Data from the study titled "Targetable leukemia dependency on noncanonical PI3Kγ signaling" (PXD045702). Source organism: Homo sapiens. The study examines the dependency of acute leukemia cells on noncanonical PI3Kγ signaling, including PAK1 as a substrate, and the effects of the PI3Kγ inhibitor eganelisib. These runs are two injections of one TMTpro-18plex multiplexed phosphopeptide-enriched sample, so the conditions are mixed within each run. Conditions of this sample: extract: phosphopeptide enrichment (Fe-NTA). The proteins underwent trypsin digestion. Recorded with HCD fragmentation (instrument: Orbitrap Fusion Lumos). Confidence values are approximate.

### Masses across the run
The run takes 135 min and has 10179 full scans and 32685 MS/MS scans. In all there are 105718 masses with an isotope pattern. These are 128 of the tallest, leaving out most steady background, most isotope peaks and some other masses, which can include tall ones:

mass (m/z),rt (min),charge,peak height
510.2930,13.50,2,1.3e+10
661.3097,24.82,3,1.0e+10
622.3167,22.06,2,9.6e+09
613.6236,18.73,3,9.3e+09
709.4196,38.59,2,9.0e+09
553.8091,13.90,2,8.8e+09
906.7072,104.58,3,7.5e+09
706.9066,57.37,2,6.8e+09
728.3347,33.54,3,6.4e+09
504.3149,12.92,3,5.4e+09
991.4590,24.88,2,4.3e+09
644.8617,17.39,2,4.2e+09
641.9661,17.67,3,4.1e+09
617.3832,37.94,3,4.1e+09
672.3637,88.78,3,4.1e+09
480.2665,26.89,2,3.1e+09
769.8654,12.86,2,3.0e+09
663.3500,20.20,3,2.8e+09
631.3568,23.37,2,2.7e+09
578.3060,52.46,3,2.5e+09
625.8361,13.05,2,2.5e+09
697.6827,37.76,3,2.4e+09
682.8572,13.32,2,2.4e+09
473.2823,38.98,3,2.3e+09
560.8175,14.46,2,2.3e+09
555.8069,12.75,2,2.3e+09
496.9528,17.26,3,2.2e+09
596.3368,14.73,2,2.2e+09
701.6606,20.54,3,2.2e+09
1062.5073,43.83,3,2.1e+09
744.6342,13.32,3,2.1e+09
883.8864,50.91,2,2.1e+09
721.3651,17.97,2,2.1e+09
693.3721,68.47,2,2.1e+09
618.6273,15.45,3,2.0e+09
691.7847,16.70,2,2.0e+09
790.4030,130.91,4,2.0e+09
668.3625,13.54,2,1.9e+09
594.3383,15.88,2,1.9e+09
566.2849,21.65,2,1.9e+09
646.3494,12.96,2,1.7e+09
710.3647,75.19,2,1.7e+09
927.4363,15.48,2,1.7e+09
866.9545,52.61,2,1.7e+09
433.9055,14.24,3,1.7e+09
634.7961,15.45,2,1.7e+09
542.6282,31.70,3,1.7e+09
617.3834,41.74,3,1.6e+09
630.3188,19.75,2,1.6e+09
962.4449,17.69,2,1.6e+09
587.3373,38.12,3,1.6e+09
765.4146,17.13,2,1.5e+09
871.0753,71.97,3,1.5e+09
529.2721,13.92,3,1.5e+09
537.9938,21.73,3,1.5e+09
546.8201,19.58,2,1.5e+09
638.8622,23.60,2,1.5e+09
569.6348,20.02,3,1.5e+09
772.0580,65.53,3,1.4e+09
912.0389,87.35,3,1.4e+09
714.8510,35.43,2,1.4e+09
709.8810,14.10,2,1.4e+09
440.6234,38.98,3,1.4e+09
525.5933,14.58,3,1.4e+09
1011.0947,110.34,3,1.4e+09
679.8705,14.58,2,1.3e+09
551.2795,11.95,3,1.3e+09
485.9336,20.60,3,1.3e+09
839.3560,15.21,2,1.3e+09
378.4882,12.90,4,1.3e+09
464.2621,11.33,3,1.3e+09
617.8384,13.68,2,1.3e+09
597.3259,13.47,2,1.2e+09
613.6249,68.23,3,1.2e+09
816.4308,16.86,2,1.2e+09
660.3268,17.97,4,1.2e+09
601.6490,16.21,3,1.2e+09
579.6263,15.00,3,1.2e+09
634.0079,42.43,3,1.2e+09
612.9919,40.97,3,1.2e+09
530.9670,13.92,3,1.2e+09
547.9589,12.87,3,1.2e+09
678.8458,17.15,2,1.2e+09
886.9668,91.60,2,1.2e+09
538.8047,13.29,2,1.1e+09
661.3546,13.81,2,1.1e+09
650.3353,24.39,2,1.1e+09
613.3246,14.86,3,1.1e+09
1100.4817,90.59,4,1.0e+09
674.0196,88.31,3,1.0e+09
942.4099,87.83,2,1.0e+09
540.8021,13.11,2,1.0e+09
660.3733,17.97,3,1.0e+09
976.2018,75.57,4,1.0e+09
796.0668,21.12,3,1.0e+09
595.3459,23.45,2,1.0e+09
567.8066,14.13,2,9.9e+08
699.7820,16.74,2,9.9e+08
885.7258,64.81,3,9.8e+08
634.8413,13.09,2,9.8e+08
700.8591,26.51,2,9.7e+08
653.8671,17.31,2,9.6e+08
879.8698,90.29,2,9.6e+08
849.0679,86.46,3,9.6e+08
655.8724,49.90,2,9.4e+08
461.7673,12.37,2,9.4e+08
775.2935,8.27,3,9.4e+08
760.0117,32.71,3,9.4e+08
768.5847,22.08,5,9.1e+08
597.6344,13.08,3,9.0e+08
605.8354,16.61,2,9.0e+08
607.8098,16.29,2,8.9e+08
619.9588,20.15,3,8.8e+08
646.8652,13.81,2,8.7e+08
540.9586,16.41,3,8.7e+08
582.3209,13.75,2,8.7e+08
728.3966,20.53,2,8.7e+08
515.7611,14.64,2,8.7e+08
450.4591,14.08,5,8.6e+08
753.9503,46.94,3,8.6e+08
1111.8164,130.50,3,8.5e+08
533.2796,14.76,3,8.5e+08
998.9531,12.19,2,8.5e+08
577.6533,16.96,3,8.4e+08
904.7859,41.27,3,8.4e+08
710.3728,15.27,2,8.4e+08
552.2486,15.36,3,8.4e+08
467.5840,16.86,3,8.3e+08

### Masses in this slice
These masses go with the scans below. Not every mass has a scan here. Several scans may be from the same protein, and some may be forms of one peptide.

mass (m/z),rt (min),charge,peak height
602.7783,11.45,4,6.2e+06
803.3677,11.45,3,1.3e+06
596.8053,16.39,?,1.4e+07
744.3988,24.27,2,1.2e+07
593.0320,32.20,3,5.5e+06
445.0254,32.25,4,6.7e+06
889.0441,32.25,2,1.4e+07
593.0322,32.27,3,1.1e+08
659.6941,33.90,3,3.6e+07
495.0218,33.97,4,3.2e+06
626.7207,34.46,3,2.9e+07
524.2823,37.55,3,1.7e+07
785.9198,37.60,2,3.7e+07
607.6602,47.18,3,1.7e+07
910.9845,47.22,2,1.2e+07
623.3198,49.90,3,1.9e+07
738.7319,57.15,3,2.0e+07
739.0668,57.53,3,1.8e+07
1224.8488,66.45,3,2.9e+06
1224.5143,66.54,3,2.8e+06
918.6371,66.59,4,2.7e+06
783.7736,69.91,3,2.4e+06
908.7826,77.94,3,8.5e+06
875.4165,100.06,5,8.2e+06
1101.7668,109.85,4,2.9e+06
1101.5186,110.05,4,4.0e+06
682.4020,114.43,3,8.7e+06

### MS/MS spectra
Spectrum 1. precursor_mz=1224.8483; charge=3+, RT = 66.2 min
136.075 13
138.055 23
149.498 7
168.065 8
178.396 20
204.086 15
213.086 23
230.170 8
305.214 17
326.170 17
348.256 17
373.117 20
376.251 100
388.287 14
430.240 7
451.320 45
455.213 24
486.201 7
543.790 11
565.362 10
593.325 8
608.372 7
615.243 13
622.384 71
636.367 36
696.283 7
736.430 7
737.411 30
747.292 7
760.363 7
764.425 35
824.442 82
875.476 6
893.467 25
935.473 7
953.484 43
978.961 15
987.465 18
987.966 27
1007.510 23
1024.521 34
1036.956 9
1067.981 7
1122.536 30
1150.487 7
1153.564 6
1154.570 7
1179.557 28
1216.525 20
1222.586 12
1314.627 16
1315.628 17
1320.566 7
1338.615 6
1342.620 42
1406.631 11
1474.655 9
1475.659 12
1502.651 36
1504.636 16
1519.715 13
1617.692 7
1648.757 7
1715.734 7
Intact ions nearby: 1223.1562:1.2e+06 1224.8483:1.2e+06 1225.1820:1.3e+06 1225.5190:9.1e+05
Marked peaks: 451.320 y1, 565.362 y2, 622.384 y3, 737.411 y4, 824.442 y5, 953.484 y6, 1024.521 y7, 1153.564 y8, 1320.566 y9, 376.251 b1, 636.367 b3, 764.425 b4, 893.467 b5, 1007.510 b6, 1122.536 b7, 1179.557 b8, 1342.620 b9, 1502.651 b10, 935.473 y6-H2O, 1222.586 y9-H3PO4, 1617.692 y12-H3PO4, 348.256 a1, 608.372 a3, 736.430 a4, 1314.627 a9, 1474.655 a10, 213.086 internal PD, 326.170 internal PDL, 373.117 internal C[Carbamidomethyl]PD, 455.213 internal PDLE, 486.201 internal C[Carbamidomethyl]PDL, 747.292 internal PYQEND, 136.075 Imm-Y, 305.214 tag ion, 1154.570 y8+i, 1315.628 a9+i, 1475.659 a10+i
ID: [TMTpro]-APYQENDGYC[Carbamidomethyl]PDLELS[Phospho]DS[Phospho]EAESDGNK[TMTpro] picked at isotope +1
Assignment confidence: 0.99
From: Protein Jade-3 (JADE3, Q92613)

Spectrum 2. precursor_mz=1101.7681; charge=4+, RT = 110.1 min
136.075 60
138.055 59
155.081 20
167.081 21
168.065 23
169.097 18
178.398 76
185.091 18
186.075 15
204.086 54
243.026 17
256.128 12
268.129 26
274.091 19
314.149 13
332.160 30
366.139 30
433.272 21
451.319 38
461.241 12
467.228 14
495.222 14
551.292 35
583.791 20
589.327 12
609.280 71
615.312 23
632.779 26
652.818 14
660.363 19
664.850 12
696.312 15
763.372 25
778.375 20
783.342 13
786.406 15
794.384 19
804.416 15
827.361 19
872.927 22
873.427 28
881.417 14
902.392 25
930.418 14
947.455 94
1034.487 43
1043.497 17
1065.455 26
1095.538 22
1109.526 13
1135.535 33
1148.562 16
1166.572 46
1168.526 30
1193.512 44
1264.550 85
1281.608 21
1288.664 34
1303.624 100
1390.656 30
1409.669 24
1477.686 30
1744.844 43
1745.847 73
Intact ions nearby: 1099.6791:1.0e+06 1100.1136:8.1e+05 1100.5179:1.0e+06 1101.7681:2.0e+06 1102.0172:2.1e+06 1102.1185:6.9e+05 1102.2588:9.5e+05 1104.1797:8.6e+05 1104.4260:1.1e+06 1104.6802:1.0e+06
Marked peaks: 551.292 y5, 763.372 y7, 947.455 y9, 1034.487 y10, 1135.535 y11, 1303.624 y13, 1390.656 y14, 1477.686 y15, 1744.844 y18, 872.927 y18²⁺, 433.272 b1, 902.392 b6, 1065.455 b7, 1193.512 b8, 1264.550 b9, 589.327 b3-H3PO4, 660.363 b4-H3PO4, 827.361 b5-H2O, 804.416 b6-H3PO4, 1095.538 b8-H3PO4, 1166.572 b9-H3PO4, 155.081 internal PG, 167.081 internal PS-H2O, 169.097 internal AP, 185.091 internal PS, 256.128 internal APS, 314.149 internal PSF-H2O, 332.160 internal PSF, 495.222 internal PAYY, 615.312 internal PSFPVS, 136.075 Imm-Y, 873.427 y18²⁺+i, 1745.847 y18+i
ID: [TMTpro]-QS[Phospho]SASGYQAPSTPSFPVSPAYYPGLSSPATSPSPDSAAFR picked at isotope +2
Assignment confidence: 0.55
Alternative assignments: [TMTpro]-QSS[Phospho]ASGYQAPSTPSFPVSPAYYPGLSSPATSPSPDSAAFR picked at isotope +2 (0.30)
From: Tensin-1 (TNS1, Q9HBL0)

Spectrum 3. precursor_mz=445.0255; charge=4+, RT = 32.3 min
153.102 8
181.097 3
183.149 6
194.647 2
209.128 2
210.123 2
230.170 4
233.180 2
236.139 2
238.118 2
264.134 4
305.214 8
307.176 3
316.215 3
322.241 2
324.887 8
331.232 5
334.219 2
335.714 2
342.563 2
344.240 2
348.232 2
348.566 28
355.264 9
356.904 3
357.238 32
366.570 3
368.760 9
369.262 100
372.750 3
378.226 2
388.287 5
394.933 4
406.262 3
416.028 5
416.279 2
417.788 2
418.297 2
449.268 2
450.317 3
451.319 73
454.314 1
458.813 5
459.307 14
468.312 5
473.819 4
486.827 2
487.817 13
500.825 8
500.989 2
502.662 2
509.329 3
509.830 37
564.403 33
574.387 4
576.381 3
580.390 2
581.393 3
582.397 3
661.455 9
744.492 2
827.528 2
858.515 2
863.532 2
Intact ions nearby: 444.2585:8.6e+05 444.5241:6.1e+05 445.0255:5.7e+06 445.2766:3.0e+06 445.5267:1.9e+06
Marked peaks: 451.319 y1, 564.403 y2, 661.455 y3, 331.232 y3²⁺, 369.262 b1²⁺, 417.788 b2²⁺, 468.312 b3²⁺, 744.492 y4-H3PO4, 372.750 y4-H3PO4²⁺, 459.307 b3-H2O²⁺, 509.830 b4-H3PO4²⁺, 305.214 tag ion
ID: [TMTpro]-K[TMTpro]PTT[Phospho]PLK[TMTpro]
Assignment confidence: 0.95
From: B-cell linker protein (BLNK, Q8WV28)

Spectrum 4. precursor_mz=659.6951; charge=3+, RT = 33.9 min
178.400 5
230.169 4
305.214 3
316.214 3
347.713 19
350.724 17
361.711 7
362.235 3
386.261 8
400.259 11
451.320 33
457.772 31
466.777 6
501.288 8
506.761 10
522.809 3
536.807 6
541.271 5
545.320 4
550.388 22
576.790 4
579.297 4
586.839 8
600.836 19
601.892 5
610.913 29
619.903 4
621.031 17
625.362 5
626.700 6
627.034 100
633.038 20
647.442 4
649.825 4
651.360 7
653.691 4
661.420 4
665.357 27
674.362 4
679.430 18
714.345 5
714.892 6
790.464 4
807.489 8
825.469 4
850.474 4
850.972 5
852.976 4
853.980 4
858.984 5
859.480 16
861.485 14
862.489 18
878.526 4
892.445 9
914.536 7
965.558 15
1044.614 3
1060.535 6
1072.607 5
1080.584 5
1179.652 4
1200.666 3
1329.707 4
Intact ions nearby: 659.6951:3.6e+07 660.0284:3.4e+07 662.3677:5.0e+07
Marked peaks: 451.320 y1, 550.388 y2, 679.430 y3, 807.489 y4, 878.526 y5, 965.558 y6, 1080.584 y7, 1179.652 y8, 316.214 b3²⁺, 506.761 b6²⁺, 649.825 b9²⁺, 714.345 b10²⁺, 661.420 y3-H2O, 790.464 y4-NH3, 350.724 b4-H3PO4²⁺, 400.259 b5-H3PO4²⁺, 914.536 b6-H3PO4, 457.772 b6-H3PO4²⁺, 501.288 b7-H3PO4²⁺, 541.271 b7-H2O²⁺, 1072.607 b8-H3PO4, 536.807 b8-H3PO4²⁺, 576.790 b8-H2O²⁺, 1200.666 b9-H3PO4, 600.836 b9-H3PO4²⁺, 1329.707 b10-H3PO4, 665.357 b10-H3PO4²⁺, 714.892 b11-H3PO4²⁺, 627.034 precursor-H3PO4³⁺, 653.691 precursor-H2O³⁺, 305.214 tag ion
ID: [TMTpro]-RGLS[Phospho]VDSAQEVK[TMTpro]
Assignment confidence: 0.99
From: Transformation/transcription domain-associated protein (TRRAP, Q9Y4A5)

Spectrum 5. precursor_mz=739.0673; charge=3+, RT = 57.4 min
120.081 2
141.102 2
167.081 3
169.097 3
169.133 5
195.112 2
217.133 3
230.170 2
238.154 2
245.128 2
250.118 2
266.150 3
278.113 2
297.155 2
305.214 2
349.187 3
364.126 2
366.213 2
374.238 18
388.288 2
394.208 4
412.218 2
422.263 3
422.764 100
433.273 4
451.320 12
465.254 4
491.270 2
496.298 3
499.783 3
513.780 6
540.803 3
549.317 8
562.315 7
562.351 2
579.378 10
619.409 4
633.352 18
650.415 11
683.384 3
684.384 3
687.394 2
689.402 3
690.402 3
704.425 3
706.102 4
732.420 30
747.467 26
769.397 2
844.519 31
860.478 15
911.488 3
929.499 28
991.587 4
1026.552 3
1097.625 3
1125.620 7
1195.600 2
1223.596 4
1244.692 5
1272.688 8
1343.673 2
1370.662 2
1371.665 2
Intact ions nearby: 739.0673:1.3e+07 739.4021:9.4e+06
Marked peaks: 451.320 y1, 579.378 y2, 650.415 y3, 747.467 y4, 374.238 y4²⁺, 844.519 y5, 422.764 y5²⁺, 991.587 y6, 496.298 y6²⁺, 433.273 b1, 562.315 b2, 633.352 b3, 732.420 b4, 860.478 b5, 1223.596 b8, 1370.662 b9, 562.351 y2-NH3, 929.499 b6-H3PO4, 1026.552 b7-H3PO4, 1125.620 b8-H3PO4, 1272.688 b9-H3PO4, 704.425 a4, 1195.600 a8, 141.102 internal PA-CO, 169.097 internal PA, 195.112 internal PP, 217.133 internal FP-CO, 245.128 internal FP, 266.150 internal PPA, 297.155 internal PAQ, 364.126 internal S[Phospho]PV, 394.208 internal PPAQ, 120.081 Imm-F, 305.214 tag ion, 1371.665 b9+i
ID: [TMTpro]-QEAVQS[Phospho]PVFPPAQK[TMTpro] picked at isotope +1
Assignment confidence: 0.99
From: B-cell linker protein (BLNK, Q8WV28)

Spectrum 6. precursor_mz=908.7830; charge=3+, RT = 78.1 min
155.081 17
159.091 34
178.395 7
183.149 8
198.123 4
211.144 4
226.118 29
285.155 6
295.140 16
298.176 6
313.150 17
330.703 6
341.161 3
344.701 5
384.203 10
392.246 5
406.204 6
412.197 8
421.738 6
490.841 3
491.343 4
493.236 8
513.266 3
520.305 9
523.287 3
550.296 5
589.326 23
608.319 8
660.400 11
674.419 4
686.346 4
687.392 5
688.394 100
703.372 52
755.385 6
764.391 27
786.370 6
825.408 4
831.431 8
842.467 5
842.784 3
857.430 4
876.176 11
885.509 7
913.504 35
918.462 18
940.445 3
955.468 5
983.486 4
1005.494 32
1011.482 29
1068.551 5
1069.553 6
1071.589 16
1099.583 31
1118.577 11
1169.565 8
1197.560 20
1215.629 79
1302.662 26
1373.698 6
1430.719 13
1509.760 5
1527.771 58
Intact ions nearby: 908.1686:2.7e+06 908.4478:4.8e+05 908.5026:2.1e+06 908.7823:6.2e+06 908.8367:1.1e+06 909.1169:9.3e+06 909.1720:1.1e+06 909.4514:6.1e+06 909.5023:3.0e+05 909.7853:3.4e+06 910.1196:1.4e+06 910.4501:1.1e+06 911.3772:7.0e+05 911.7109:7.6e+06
Marked peaks: 406.204 y4, 493.236 y5, 703.372 y7, 831.431 y8, 918.462 y9, 1005.494 y10, 1118.577 y11, 1215.629 y12, 608.319 y12²⁺, 1302.662 y13, 1373.698 y14, 1430.719 y15, 1527.771 y16, 764.391 y16²⁺, 857.430 y17²⁺, 392.246 b1, 520.305 b2, 786.370 b4, 940.445 b6, 1011.482 b7, 1197.560 b8, 686.346 y7-NH3, 1509.760 y16-H2O, 755.385 y16-H2O²⁺, 589.326 b3-H3PO4, 688.394 b4-H3PO4, 842.467 b6-H3PO4, 913.504 b7-H3PO4, 1099.583 b8-H3PO4, 983.486 a7, 1169.565 a8, 155.081 internal PG, 183.149 internal PL-CO, 198.123 internal QP-CO, 211.144 internal PL, 226.118 internal QP, 295.140 internal SQP-H2O, 298.176 internal SPL, 313.150 internal SQP, 341.161 internal WPG, 412.197 internal PGAW, 513.266 internal PLSSQ, 523.287 internal PGASPL, 159.091 Imm-W
ID: [TMTpro]-SQS[Phospho]VPGAWPGASPLSSQPLSGSSR
Assignment confidence: 0.99
From: Tensin-1 (TNS1, Q9HBL0)

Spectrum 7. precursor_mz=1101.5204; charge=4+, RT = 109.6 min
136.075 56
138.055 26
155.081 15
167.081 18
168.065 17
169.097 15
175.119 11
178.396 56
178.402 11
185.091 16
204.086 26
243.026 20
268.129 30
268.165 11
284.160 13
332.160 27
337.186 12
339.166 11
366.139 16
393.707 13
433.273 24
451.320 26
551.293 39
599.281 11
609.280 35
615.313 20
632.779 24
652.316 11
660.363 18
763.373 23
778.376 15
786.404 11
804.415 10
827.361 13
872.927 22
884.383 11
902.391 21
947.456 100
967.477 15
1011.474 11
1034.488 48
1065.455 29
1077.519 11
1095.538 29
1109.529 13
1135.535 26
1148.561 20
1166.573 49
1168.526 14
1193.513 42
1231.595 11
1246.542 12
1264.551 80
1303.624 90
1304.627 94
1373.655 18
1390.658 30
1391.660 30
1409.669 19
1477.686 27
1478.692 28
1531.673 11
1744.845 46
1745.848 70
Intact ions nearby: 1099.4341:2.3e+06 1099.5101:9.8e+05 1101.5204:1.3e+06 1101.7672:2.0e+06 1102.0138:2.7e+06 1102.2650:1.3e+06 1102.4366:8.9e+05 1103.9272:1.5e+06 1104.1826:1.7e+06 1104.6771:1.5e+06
Marked peaks: 175.119 y1, 551.293 y5, 763.373 y7, 947.456 y9, 1034.488 y10, 1135.535 y11, 1303.624 y13, 652.316 y13²⁺, 1390.658 y14, 1477.686 y15, 1744.845 y18, 872.927 y18²⁺, 433.273 b1, 902.391 b6, 1065.455 b7, 1193.513 b8, 1264.551 b9, 660.363 b4-H3PO4, 827.361 b5-H2O, 804.415 b6-H3PO4, 884.383 b6-H2O, 967.477 b7-H3PO4, 1095.538 b8-H3PO4, 1166.573 b9-H3PO4, 1246.542 b9-H2O, 1531.673 b12-H2O, 155.081 internal PG, 167.081 internal PS-H2O, 169.097 internal AP, 185.091 internal PS, 268.165 internal PGL, 284.160 internal PVS, 332.160 internal PSF, 615.313 internal PSFPVS, 136.075 Imm-Y, 1304.627 y13+i, 1391.660 y14+i, 1478.692 y15+i, 1745.848 y18+i
ID: [TMTpro]-QS[Phospho]SASGYQAPSTPSFPVSPAYYPGLSSPATSPSPDSAAFR picked at isotope +1
Assignment confidence: 0.50
Alternative assignments: [TMTpro]-QSS[Phospho]ASGYQAPSTPSFPVSPAYYPGLSSPATSPSPDSAAFR picked at isotope +1 (0.35)
From: Tensin-1 (TNS1, Q9HBL0)

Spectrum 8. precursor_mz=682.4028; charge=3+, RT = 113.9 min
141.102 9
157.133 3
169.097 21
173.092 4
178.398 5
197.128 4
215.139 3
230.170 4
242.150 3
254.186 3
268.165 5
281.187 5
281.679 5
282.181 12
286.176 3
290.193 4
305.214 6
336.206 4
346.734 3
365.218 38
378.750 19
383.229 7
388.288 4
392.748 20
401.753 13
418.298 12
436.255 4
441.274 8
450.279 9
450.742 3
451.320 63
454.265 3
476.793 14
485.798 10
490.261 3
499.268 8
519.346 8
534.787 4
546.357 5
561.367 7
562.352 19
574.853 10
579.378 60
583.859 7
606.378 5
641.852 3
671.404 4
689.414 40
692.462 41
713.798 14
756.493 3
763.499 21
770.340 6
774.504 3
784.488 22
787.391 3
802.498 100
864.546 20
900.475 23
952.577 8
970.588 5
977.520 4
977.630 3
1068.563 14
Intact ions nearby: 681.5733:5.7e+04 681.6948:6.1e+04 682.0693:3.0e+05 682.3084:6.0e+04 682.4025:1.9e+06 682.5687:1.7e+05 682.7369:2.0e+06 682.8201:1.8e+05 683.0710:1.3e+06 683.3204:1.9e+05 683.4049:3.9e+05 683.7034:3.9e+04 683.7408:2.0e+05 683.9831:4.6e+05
Marked peaks: 451.320 y1, 579.378 y2, 290.193 y2²⁺, 692.462 y3, 346.734 y3²⁺, 763.499 y4, 864.546 y5, 977.630 y6, 418.298 b1, 519.346 b2, 606.378 b3, 787.391 b4, 900.475 b5, 1068.563 b7, 561.367 y2-H2O, 562.352 y2-NH3, 281.679 y2-NH3²⁺, 689.414 b4-H3PO4, 802.498 b5-H3PO4, 970.588 b7-H3PO4, 141.102 internal PA-CO, 169.097 internal PA, 173.092 internal TA, 197.128 internal LT-H2O, 215.139 internal LT, 242.150 internal LQ, 268.165 internal ALT-H2O, 282.181 internal LPA, 286.176 internal ALT, 383.229 internal PALT, 454.265 internal PALTA, 305.214 tag ion
ID: [TMTpro]-LTST[Phospho]LPALTALQK[TMTpro]
Assignment confidence: 0.95
From: B-cell linker protein (BLNK, Q8WV28)

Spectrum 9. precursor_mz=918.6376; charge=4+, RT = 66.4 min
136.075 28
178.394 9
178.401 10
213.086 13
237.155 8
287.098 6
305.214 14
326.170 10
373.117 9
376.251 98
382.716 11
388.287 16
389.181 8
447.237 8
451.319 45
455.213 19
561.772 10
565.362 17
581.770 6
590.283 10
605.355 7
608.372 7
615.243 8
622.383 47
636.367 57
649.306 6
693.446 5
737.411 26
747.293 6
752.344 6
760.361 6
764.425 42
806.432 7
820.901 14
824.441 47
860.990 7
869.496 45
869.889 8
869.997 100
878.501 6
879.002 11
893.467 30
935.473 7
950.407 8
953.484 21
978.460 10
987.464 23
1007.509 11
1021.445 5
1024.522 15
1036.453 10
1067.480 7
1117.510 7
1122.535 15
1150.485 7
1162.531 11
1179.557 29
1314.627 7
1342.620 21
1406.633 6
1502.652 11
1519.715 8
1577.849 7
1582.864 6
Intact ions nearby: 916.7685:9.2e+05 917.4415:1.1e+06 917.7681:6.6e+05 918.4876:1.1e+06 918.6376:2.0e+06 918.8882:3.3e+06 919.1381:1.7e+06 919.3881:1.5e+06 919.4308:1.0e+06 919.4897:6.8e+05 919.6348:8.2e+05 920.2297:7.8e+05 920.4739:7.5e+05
Marked peaks: 451.319 y1, 565.362 y2, 622.383 y3, 737.411 y4, 824.441 y5, 953.484 y6, 1024.522 y7, 376.251 b1, 636.367 b3, 764.425 b4, 893.467 b5, 1007.509 b6, 1122.535 b7, 1179.557 b8, 1342.620 b9, 1502.652 b10, 605.355 y3-NH3, 806.432 y5-H2O, 935.473 y6-H2O, 1036.453 y16-H3PO4²⁺, 1162.531 b8-NH3, 608.372 a3, 1314.627 a9, 213.086 internal PD, 287.098 internal NDG, 326.170 internal PDL, 373.117 internal C[Carbamidomethyl]PD, 389.181 internal PYQ, 455.213 internal PDLE, 747.293 internal PYQEND, 136.075 Imm-Y, 305.214 tag ion
ID: [TMTpro]-APYQENDGYC[Carbamidomethyl]PDLELS[Phospho]DS[Phospho]EAESDGNK[TMTpro]
Assignment confidence: 0.99
From: Protein Jade-3 (JADE3, Q92613)

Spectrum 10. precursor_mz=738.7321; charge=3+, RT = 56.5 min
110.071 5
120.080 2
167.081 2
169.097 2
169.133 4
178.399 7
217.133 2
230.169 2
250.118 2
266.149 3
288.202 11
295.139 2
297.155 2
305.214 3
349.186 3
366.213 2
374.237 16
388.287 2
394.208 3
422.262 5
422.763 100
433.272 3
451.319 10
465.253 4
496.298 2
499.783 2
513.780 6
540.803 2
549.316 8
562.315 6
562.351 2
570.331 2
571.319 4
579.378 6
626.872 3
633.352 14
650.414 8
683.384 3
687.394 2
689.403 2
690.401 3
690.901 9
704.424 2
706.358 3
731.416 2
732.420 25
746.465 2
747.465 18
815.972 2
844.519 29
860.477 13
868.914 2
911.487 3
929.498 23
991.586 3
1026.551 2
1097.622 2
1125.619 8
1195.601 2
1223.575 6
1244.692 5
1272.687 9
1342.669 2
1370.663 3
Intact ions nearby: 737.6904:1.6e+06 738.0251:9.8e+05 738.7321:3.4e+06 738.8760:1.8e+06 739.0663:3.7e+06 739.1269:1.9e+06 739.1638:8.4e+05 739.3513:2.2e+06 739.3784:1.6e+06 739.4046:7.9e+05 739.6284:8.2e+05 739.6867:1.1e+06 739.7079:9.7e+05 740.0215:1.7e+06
Marked peaks: 451.319 y1, 579.378 y2, 650.414 y3, 747.465 y4, 374.237 y4²⁺, 844.519 y5, 422.763 y5²⁺, 991.586 y6, 496.298 y6²⁺, 433.272 b1, 562.315 b2, 633.352 b3, 732.420 b4, 860.477 b5, 1370.663 b9, 562.351 y2-NH3, 929.498 b6-H3PO4, 1026.551 b7-H3PO4, 1125.619 b8-H3PO4, 1272.687 b9-H3PO4, 704.424 a4, 1342.669 a9, 169.097 internal PA, 266.149 internal PPA, 297.155 internal PAQ, 394.208 internal PPAQ, 120.080 Imm-F, 305.214 tag ion
ID: [TMTpro]-QEAVQS[Phospho]PVFPPAQK[TMTpro]
Assignment confidence: 0.99
From: B-cell linker protein (BLNK, Q8WV28)

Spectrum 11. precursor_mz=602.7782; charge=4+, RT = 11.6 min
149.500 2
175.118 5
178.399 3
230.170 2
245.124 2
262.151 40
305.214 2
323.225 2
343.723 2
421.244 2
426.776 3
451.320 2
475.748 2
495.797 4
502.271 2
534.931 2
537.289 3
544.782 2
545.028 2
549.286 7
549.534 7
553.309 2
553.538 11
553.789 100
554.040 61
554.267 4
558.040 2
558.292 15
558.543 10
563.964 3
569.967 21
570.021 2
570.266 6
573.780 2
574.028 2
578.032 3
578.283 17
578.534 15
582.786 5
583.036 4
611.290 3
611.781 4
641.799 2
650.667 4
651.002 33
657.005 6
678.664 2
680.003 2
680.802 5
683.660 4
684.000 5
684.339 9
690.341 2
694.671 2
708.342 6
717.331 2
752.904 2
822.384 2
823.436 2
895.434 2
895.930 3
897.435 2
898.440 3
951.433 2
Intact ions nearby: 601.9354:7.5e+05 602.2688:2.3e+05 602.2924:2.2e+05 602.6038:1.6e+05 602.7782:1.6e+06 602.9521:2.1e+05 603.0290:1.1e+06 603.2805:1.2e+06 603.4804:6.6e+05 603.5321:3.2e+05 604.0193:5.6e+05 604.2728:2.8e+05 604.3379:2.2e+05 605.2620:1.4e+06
Marked peaks: 175.118 y1, 262.151 y2, 611.290 y5, 708.342 y6, 822.384 y7, 951.433 y8, 554.267 y9²⁺, 611.781 y10²⁺, 426.776 b2²⁺, 245.124 y2-NH3, 544.782 b4-H3PO4²⁺, 578.283 precursor-H3PO4⁴⁺, 305.214 tag ion, 578.534 precursor-H3PO4⁴⁺+i
ID: [TMTpro]-K[TMTpro]DS[Phospho]S[Phospho]DRENPPHDSR
Assignment confidence: 0.99
From: Protein Jade-3 (JADE3, Q92613)

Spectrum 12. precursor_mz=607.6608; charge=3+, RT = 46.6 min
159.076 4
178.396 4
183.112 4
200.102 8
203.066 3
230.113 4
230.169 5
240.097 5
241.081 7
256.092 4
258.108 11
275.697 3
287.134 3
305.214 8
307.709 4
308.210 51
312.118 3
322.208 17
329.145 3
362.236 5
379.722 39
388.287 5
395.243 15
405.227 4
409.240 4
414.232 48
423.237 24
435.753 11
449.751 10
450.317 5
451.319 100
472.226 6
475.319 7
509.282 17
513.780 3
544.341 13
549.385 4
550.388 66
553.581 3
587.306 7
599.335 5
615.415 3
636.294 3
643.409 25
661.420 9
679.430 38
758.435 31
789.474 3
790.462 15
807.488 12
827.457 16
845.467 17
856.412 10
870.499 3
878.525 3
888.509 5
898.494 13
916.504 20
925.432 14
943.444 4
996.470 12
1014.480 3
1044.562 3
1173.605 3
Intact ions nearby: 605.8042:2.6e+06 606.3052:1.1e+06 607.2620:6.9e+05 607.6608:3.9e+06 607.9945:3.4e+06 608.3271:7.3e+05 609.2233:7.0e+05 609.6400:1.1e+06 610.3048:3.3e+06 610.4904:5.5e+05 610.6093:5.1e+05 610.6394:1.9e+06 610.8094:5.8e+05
Against scan 4, this peptide measures about 156.10 Da lighter. Shared peaks include scan 4's y1, y2, y3, y4 and y5.
Marked peaks: 451.319 y1, 550.388 y2, 275.697 y2²⁺, 679.430 y3, 807.488 y4, 878.525 y5, 362.236 b1, 475.319 b2, 856.412 b5, 943.444 b6, 1014.480 b7, 661.420 y3-H2O, 789.474 y4-H2O, 790.462 y4-NH3, 395.243 y4-H2O²⁺, 544.341 b3-H3PO4, 643.409 b4-H3PO4, 758.435 b5-H3PO4, 845.467 b6-H3PO4, 925.432 b6-H2O, 916.504 b7-H3PO4, 996.470 b7-H2O, 1044.562 b8-H3PO4, 1173.605 b9-H3PO4, 159.076 internal SA, 200.102 internal AQ, 203.066 internal DS, 230.113 internal QE-CO, 240.097 internal QE-H2O, 258.108 internal QE, 287.134 internal SAQ, 329.145 internal AQE, 305.214 tag ion
ID: [TMTpro]-GLS[Phospho]VDSAQEVK[TMTpro]
Assignment confidence: 0.99
From: Transformation/transcription domain-associated protein (TRRAP, Q9Y4A5)

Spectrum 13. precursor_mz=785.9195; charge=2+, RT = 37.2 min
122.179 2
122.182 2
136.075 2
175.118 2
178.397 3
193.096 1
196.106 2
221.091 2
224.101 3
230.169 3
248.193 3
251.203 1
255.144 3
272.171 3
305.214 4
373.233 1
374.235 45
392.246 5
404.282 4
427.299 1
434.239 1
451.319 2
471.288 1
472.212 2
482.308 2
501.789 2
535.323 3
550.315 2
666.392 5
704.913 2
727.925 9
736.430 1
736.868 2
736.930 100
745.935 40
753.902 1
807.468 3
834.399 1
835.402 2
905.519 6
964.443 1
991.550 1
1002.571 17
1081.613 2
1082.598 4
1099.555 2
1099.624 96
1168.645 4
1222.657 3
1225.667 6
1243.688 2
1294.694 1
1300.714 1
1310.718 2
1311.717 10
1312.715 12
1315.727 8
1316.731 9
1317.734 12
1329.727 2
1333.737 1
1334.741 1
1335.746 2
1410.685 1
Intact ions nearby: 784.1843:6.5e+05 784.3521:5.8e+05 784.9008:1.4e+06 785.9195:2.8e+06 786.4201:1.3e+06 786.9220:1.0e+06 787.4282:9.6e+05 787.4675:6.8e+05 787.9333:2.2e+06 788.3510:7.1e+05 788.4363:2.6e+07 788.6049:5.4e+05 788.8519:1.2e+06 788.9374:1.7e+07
Marked peaks: 175.118 y1, 272.171 y2, 482.308 y4, 666.392 y6, 905.519 y9, 1002.571 y10, 501.789 y10²⁺, 1099.624 y11, 550.315 y11²⁺, 472.212 b1, 834.399 b5, 255.144 y2-NH3, 1081.613 y11-H2O, 1082.598 y11-NH3, 471.288 b2-H3PO4, 736.430 b5-H3PO4, 807.468 b6-H3PO4, 991.550 b8-H3PO4, 736.930 precursor-H3PO4²⁺, 434.239 internal PPPAA, 305.214 tag ion
ID: [TMTpro]-S[Phospho]PPPAAPSPLPR
Assignment confidence: 0.99
From: B-cell linker protein (BLNK, Q8WV28)

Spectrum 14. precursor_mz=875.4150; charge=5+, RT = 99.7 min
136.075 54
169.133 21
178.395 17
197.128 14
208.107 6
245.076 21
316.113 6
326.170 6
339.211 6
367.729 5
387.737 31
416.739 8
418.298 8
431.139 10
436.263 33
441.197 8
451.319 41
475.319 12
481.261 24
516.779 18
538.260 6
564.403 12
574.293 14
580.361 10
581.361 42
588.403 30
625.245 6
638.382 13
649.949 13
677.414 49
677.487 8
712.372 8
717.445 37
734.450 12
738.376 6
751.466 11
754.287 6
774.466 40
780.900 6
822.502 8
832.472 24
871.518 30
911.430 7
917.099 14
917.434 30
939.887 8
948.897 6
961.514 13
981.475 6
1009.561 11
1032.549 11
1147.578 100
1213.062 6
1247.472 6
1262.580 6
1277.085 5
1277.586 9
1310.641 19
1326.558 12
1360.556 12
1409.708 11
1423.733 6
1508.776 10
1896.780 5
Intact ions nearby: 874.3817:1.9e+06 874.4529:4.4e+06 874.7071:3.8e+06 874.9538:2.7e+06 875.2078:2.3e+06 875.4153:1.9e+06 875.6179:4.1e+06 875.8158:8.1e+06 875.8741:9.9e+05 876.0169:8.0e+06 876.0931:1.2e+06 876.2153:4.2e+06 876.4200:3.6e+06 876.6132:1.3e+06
Marked peaks: 451.319 y1, 580.361 y2, 677.414 y3, 339.211 y3²⁺, 774.466 y4, 387.737 y4²⁺, 871.518 y5, 436.263 y5²⁺, 475.319 b2, 588.403 b3, 717.445 b4, 832.472 b5, 961.514 b6, 1032.549 b7, 1147.578 b8, 1310.641 b9, 1409.708 b10, 1508.776 b11, 1326.558 y20-NH3²⁺, 169.133 internal VP-CO, 197.128 internal VP, 245.076 internal ED, 316.113 internal DEA, 326.170 internal PVE, 431.139 internal DEAD, 441.197 internal PVED, 136.075 Imm-Y
ID: [TMTpro]-GLLEDEADYVVPVEDNDENYIHPTESSS[Phospho]PPPEK[TMTpro]
Assignment confidence: 0.55
Alternative assignments: [TMTpro]-GLLEDEADYVVPVEDNDENYIHPTES[Phospho]SSPPPEK[TMTpro] (0.15); [TMTpro]-GLLEDEADYVVPVEDNDENYIHPTESS[Phospho]SPPPEK[TMTpro] (0.15)
From: B-cell linker protein (BLNK, Q8WV28)

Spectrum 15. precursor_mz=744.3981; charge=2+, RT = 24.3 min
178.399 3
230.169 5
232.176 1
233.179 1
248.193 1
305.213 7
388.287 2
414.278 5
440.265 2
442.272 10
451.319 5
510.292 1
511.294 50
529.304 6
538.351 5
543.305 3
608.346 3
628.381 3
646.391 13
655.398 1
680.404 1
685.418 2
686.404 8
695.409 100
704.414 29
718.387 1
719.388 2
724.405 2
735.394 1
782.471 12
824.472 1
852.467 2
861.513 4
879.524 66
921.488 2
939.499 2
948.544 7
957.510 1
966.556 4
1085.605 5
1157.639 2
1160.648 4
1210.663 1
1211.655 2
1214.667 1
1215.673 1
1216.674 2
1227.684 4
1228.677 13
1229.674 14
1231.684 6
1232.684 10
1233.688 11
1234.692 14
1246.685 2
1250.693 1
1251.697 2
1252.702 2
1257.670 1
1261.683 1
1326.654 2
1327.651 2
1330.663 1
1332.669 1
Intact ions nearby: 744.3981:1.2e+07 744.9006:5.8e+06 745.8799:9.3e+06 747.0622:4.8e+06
Marked peaks: 451.319 y1, 538.351 y2, 685.418 y3, 782.471 y4, 879.524 y5, 440.265 y5²⁺, 442.272 b1, 861.513 y5-H2O, 948.544 y6-H3PO4, 511.294 b2-H3PO4, 608.346 b3-H3PO4, 852.467 b5-H3PO4, 939.499 b6-H3PO4, 414.278 a1, 695.409 precursor-H3PO4²⁺, 735.394 precursor-H2O²⁺, 305.213 tag ion
ID: [TMTpro]-HS[Phospho]PPFSK[TMTpro]
Assignment confidence: 0.99
From: B-cell linker protein (BLNK, Q8WV28)

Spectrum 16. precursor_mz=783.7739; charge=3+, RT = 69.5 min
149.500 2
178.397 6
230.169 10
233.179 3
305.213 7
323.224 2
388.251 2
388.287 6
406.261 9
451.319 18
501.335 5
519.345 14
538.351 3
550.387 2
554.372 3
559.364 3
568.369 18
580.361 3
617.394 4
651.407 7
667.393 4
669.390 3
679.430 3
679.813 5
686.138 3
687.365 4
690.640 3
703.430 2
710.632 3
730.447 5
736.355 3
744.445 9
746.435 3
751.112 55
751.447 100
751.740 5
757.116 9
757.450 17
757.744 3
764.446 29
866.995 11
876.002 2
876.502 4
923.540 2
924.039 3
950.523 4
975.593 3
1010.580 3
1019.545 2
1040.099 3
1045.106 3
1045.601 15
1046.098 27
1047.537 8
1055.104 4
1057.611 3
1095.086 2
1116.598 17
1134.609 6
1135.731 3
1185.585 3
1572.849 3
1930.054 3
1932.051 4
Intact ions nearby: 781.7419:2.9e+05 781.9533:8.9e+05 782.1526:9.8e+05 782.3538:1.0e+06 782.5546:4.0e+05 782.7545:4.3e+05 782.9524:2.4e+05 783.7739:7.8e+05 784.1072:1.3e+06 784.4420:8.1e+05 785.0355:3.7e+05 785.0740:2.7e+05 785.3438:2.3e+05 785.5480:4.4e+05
Marked peaks: 451.319 y1, 580.361 y2, 667.393 y3, 764.446 y4, 950.523 y5, 406.261 b1, 519.345 b2, 703.430 b4, 1135.731 b5, 568.369 b5²⁺, 746.435 y4-H2O, 1019.545 y6-H3PO4, 1116.598 y7-H3PO4, 866.995 y10-H3PO4²⁺, 923.540 y11-H3PO4²⁺, 501.335 b2-H2O, 559.364 b5-H2O²⁺, 651.407 b7-H3PO4²⁺, 744.445 b8-H3PO4²⁺, 751.112 precursor-H3PO4³⁺, 617.394 internal PSK[TMTpro], 305.213 tag ion, 751.447 precursor-H3PO4³⁺+i, 924.039 y11-H3PO4²⁺+i
ID: [TMTpro]-TLPSK[TMTpro]PS[Phospho]WPSEK[TMTpro]
Assignment confidence: 0.99
From: B-cell linker protein (BLNK, Q8WV28)

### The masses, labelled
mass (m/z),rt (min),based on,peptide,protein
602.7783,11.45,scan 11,[TMTpro]-K[TMTpro]DS[Phospho]S[Phospho]DRENPPHDSR,JADE3
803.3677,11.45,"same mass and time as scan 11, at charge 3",[TMTpro]-K[TMTpro]DS[Phospho]S[Phospho]DRENPPHDSR,JADE3
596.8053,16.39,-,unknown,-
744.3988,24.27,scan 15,[TMTpro]-HS[Phospho]PPFSK[TMTpro],BLNK
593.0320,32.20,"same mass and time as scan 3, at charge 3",[TMTpro]-K[TMTpro]PTT[Phospho]PLK[TMTpro],BLNK
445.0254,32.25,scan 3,[TMTpro]-K[TMTpro]PTT[Phospho]PLK[TMTpro],BLNK
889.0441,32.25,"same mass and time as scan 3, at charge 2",[TMTpro]-K[TMTpro]PTT[Phospho]PLK[TMTpro],BLNK
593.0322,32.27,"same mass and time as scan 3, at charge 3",[TMTpro]-K[TMTpro]PTT[Phospho]PLK[TMTpro],BLNK
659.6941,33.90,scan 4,[TMTpro]-RGLS[Phospho]VDSAQEVK[TMTpro],TRRAP
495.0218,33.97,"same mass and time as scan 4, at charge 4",[TMTpro]-RGLS[Phospho]VDSAQEVK[TMTpro],TRRAP
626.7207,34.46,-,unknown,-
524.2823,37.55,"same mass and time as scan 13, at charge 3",[TMTpro]-S[Phospho]PPPAAPSPLPR,BLNK
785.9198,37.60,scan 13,[TMTpro]-S[Phospho]PPPAAPSPLPR,BLNK
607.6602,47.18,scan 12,[TMTpro]-GLS[Phospho]VDSAQEVK[TMTpro],TRRAP
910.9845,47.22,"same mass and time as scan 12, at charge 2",[TMTpro]-GLS[Phospho]VDSAQEVK[TMTpro],TRRAP
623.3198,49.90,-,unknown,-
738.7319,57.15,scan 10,[TMTpro]-QEAVQS[Phospho]PVFPPAQK[TMTpro],BLNK
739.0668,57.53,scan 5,[TMTpro]-QEAVQS[Phospho]PVFPPAQK[TMTpro] picked at isotope +1,BLNK
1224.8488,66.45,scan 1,[TMTpro]-APYQENDGYC[Carbamidomethyl]PDLELS[Phospho]DS[Phospho]EAESDGNK[TMTpro] picked at isotope +1,JADE3
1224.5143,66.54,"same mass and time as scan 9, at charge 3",[TMTpro]-APYQENDGYC[Carbamidomethyl]PDLELS[Phospho]DS[Phospho]EAESDGNK[TMTpro],JADE3
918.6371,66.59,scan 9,[TMTpro]-APYQENDGYC[Carbamidomethyl]PDLELS[Phospho]DS[Phospho]EAESDGNK[TMTpro],JADE3
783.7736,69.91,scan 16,[TMTpro]-TLPSK[TMTpro]PS[Phospho]WPSEK[TMTpro],BLNK
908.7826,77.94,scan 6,[TMTpro]-SQS[Phospho]VPGAWPGASPLSSQPLSGSSR,TNS1
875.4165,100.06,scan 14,[TMTpro]-GLLEDEADYVVPVEDNDENYIHPTESSS[Phospho]PPPEK[TMTpro] (site uncertain),BLNK
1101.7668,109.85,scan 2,[TMTpro]-QS[Phospho]SASGYQAPSTPSFPVSPAYYPGLSSPATSPSPDSAAFR picked at isotope +2 (site uncertain),TNS1
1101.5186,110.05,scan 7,[TMTpro]-QS[Phospho]SASGYQAPSTPSFPVSPAYYPGLSSPATSPSPDSAAFR picked at isotope +1 (site uncertain),TNS1
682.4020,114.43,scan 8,[TMTpro]-LTST[Phospho]LPALTALQK[TMTpro],BLNK

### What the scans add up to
- Scans 1, 9 and 11: 2 peptides of Protein Jade-3 (JADE3, Q92613). These scans cover residues 759-784 and 791-804 of its 823 residues.
- Scans 2, 6 and 7: 2 peptides of Tensin-1 (TNS1, Q9HBL0). These scans cover residues 856-879 and 1443-1482 of its 1839 residues.
- Scans 3, 5, 8, 10, 13, 14, 15 and 16: 7 peptides of B-cell linker protein (BLNK, Q8WV28). These scans cover residues 128-146, 149-161, 170-202, 236-247, 251-257 and 288-301 of its 456 residues.
- Scans 4 and 12: 2 peptides of Transformation/transcription domain-associated protein (TRRAP, Q9Y4A5). These scans cover residues 2048-2059 of its 3859 residues.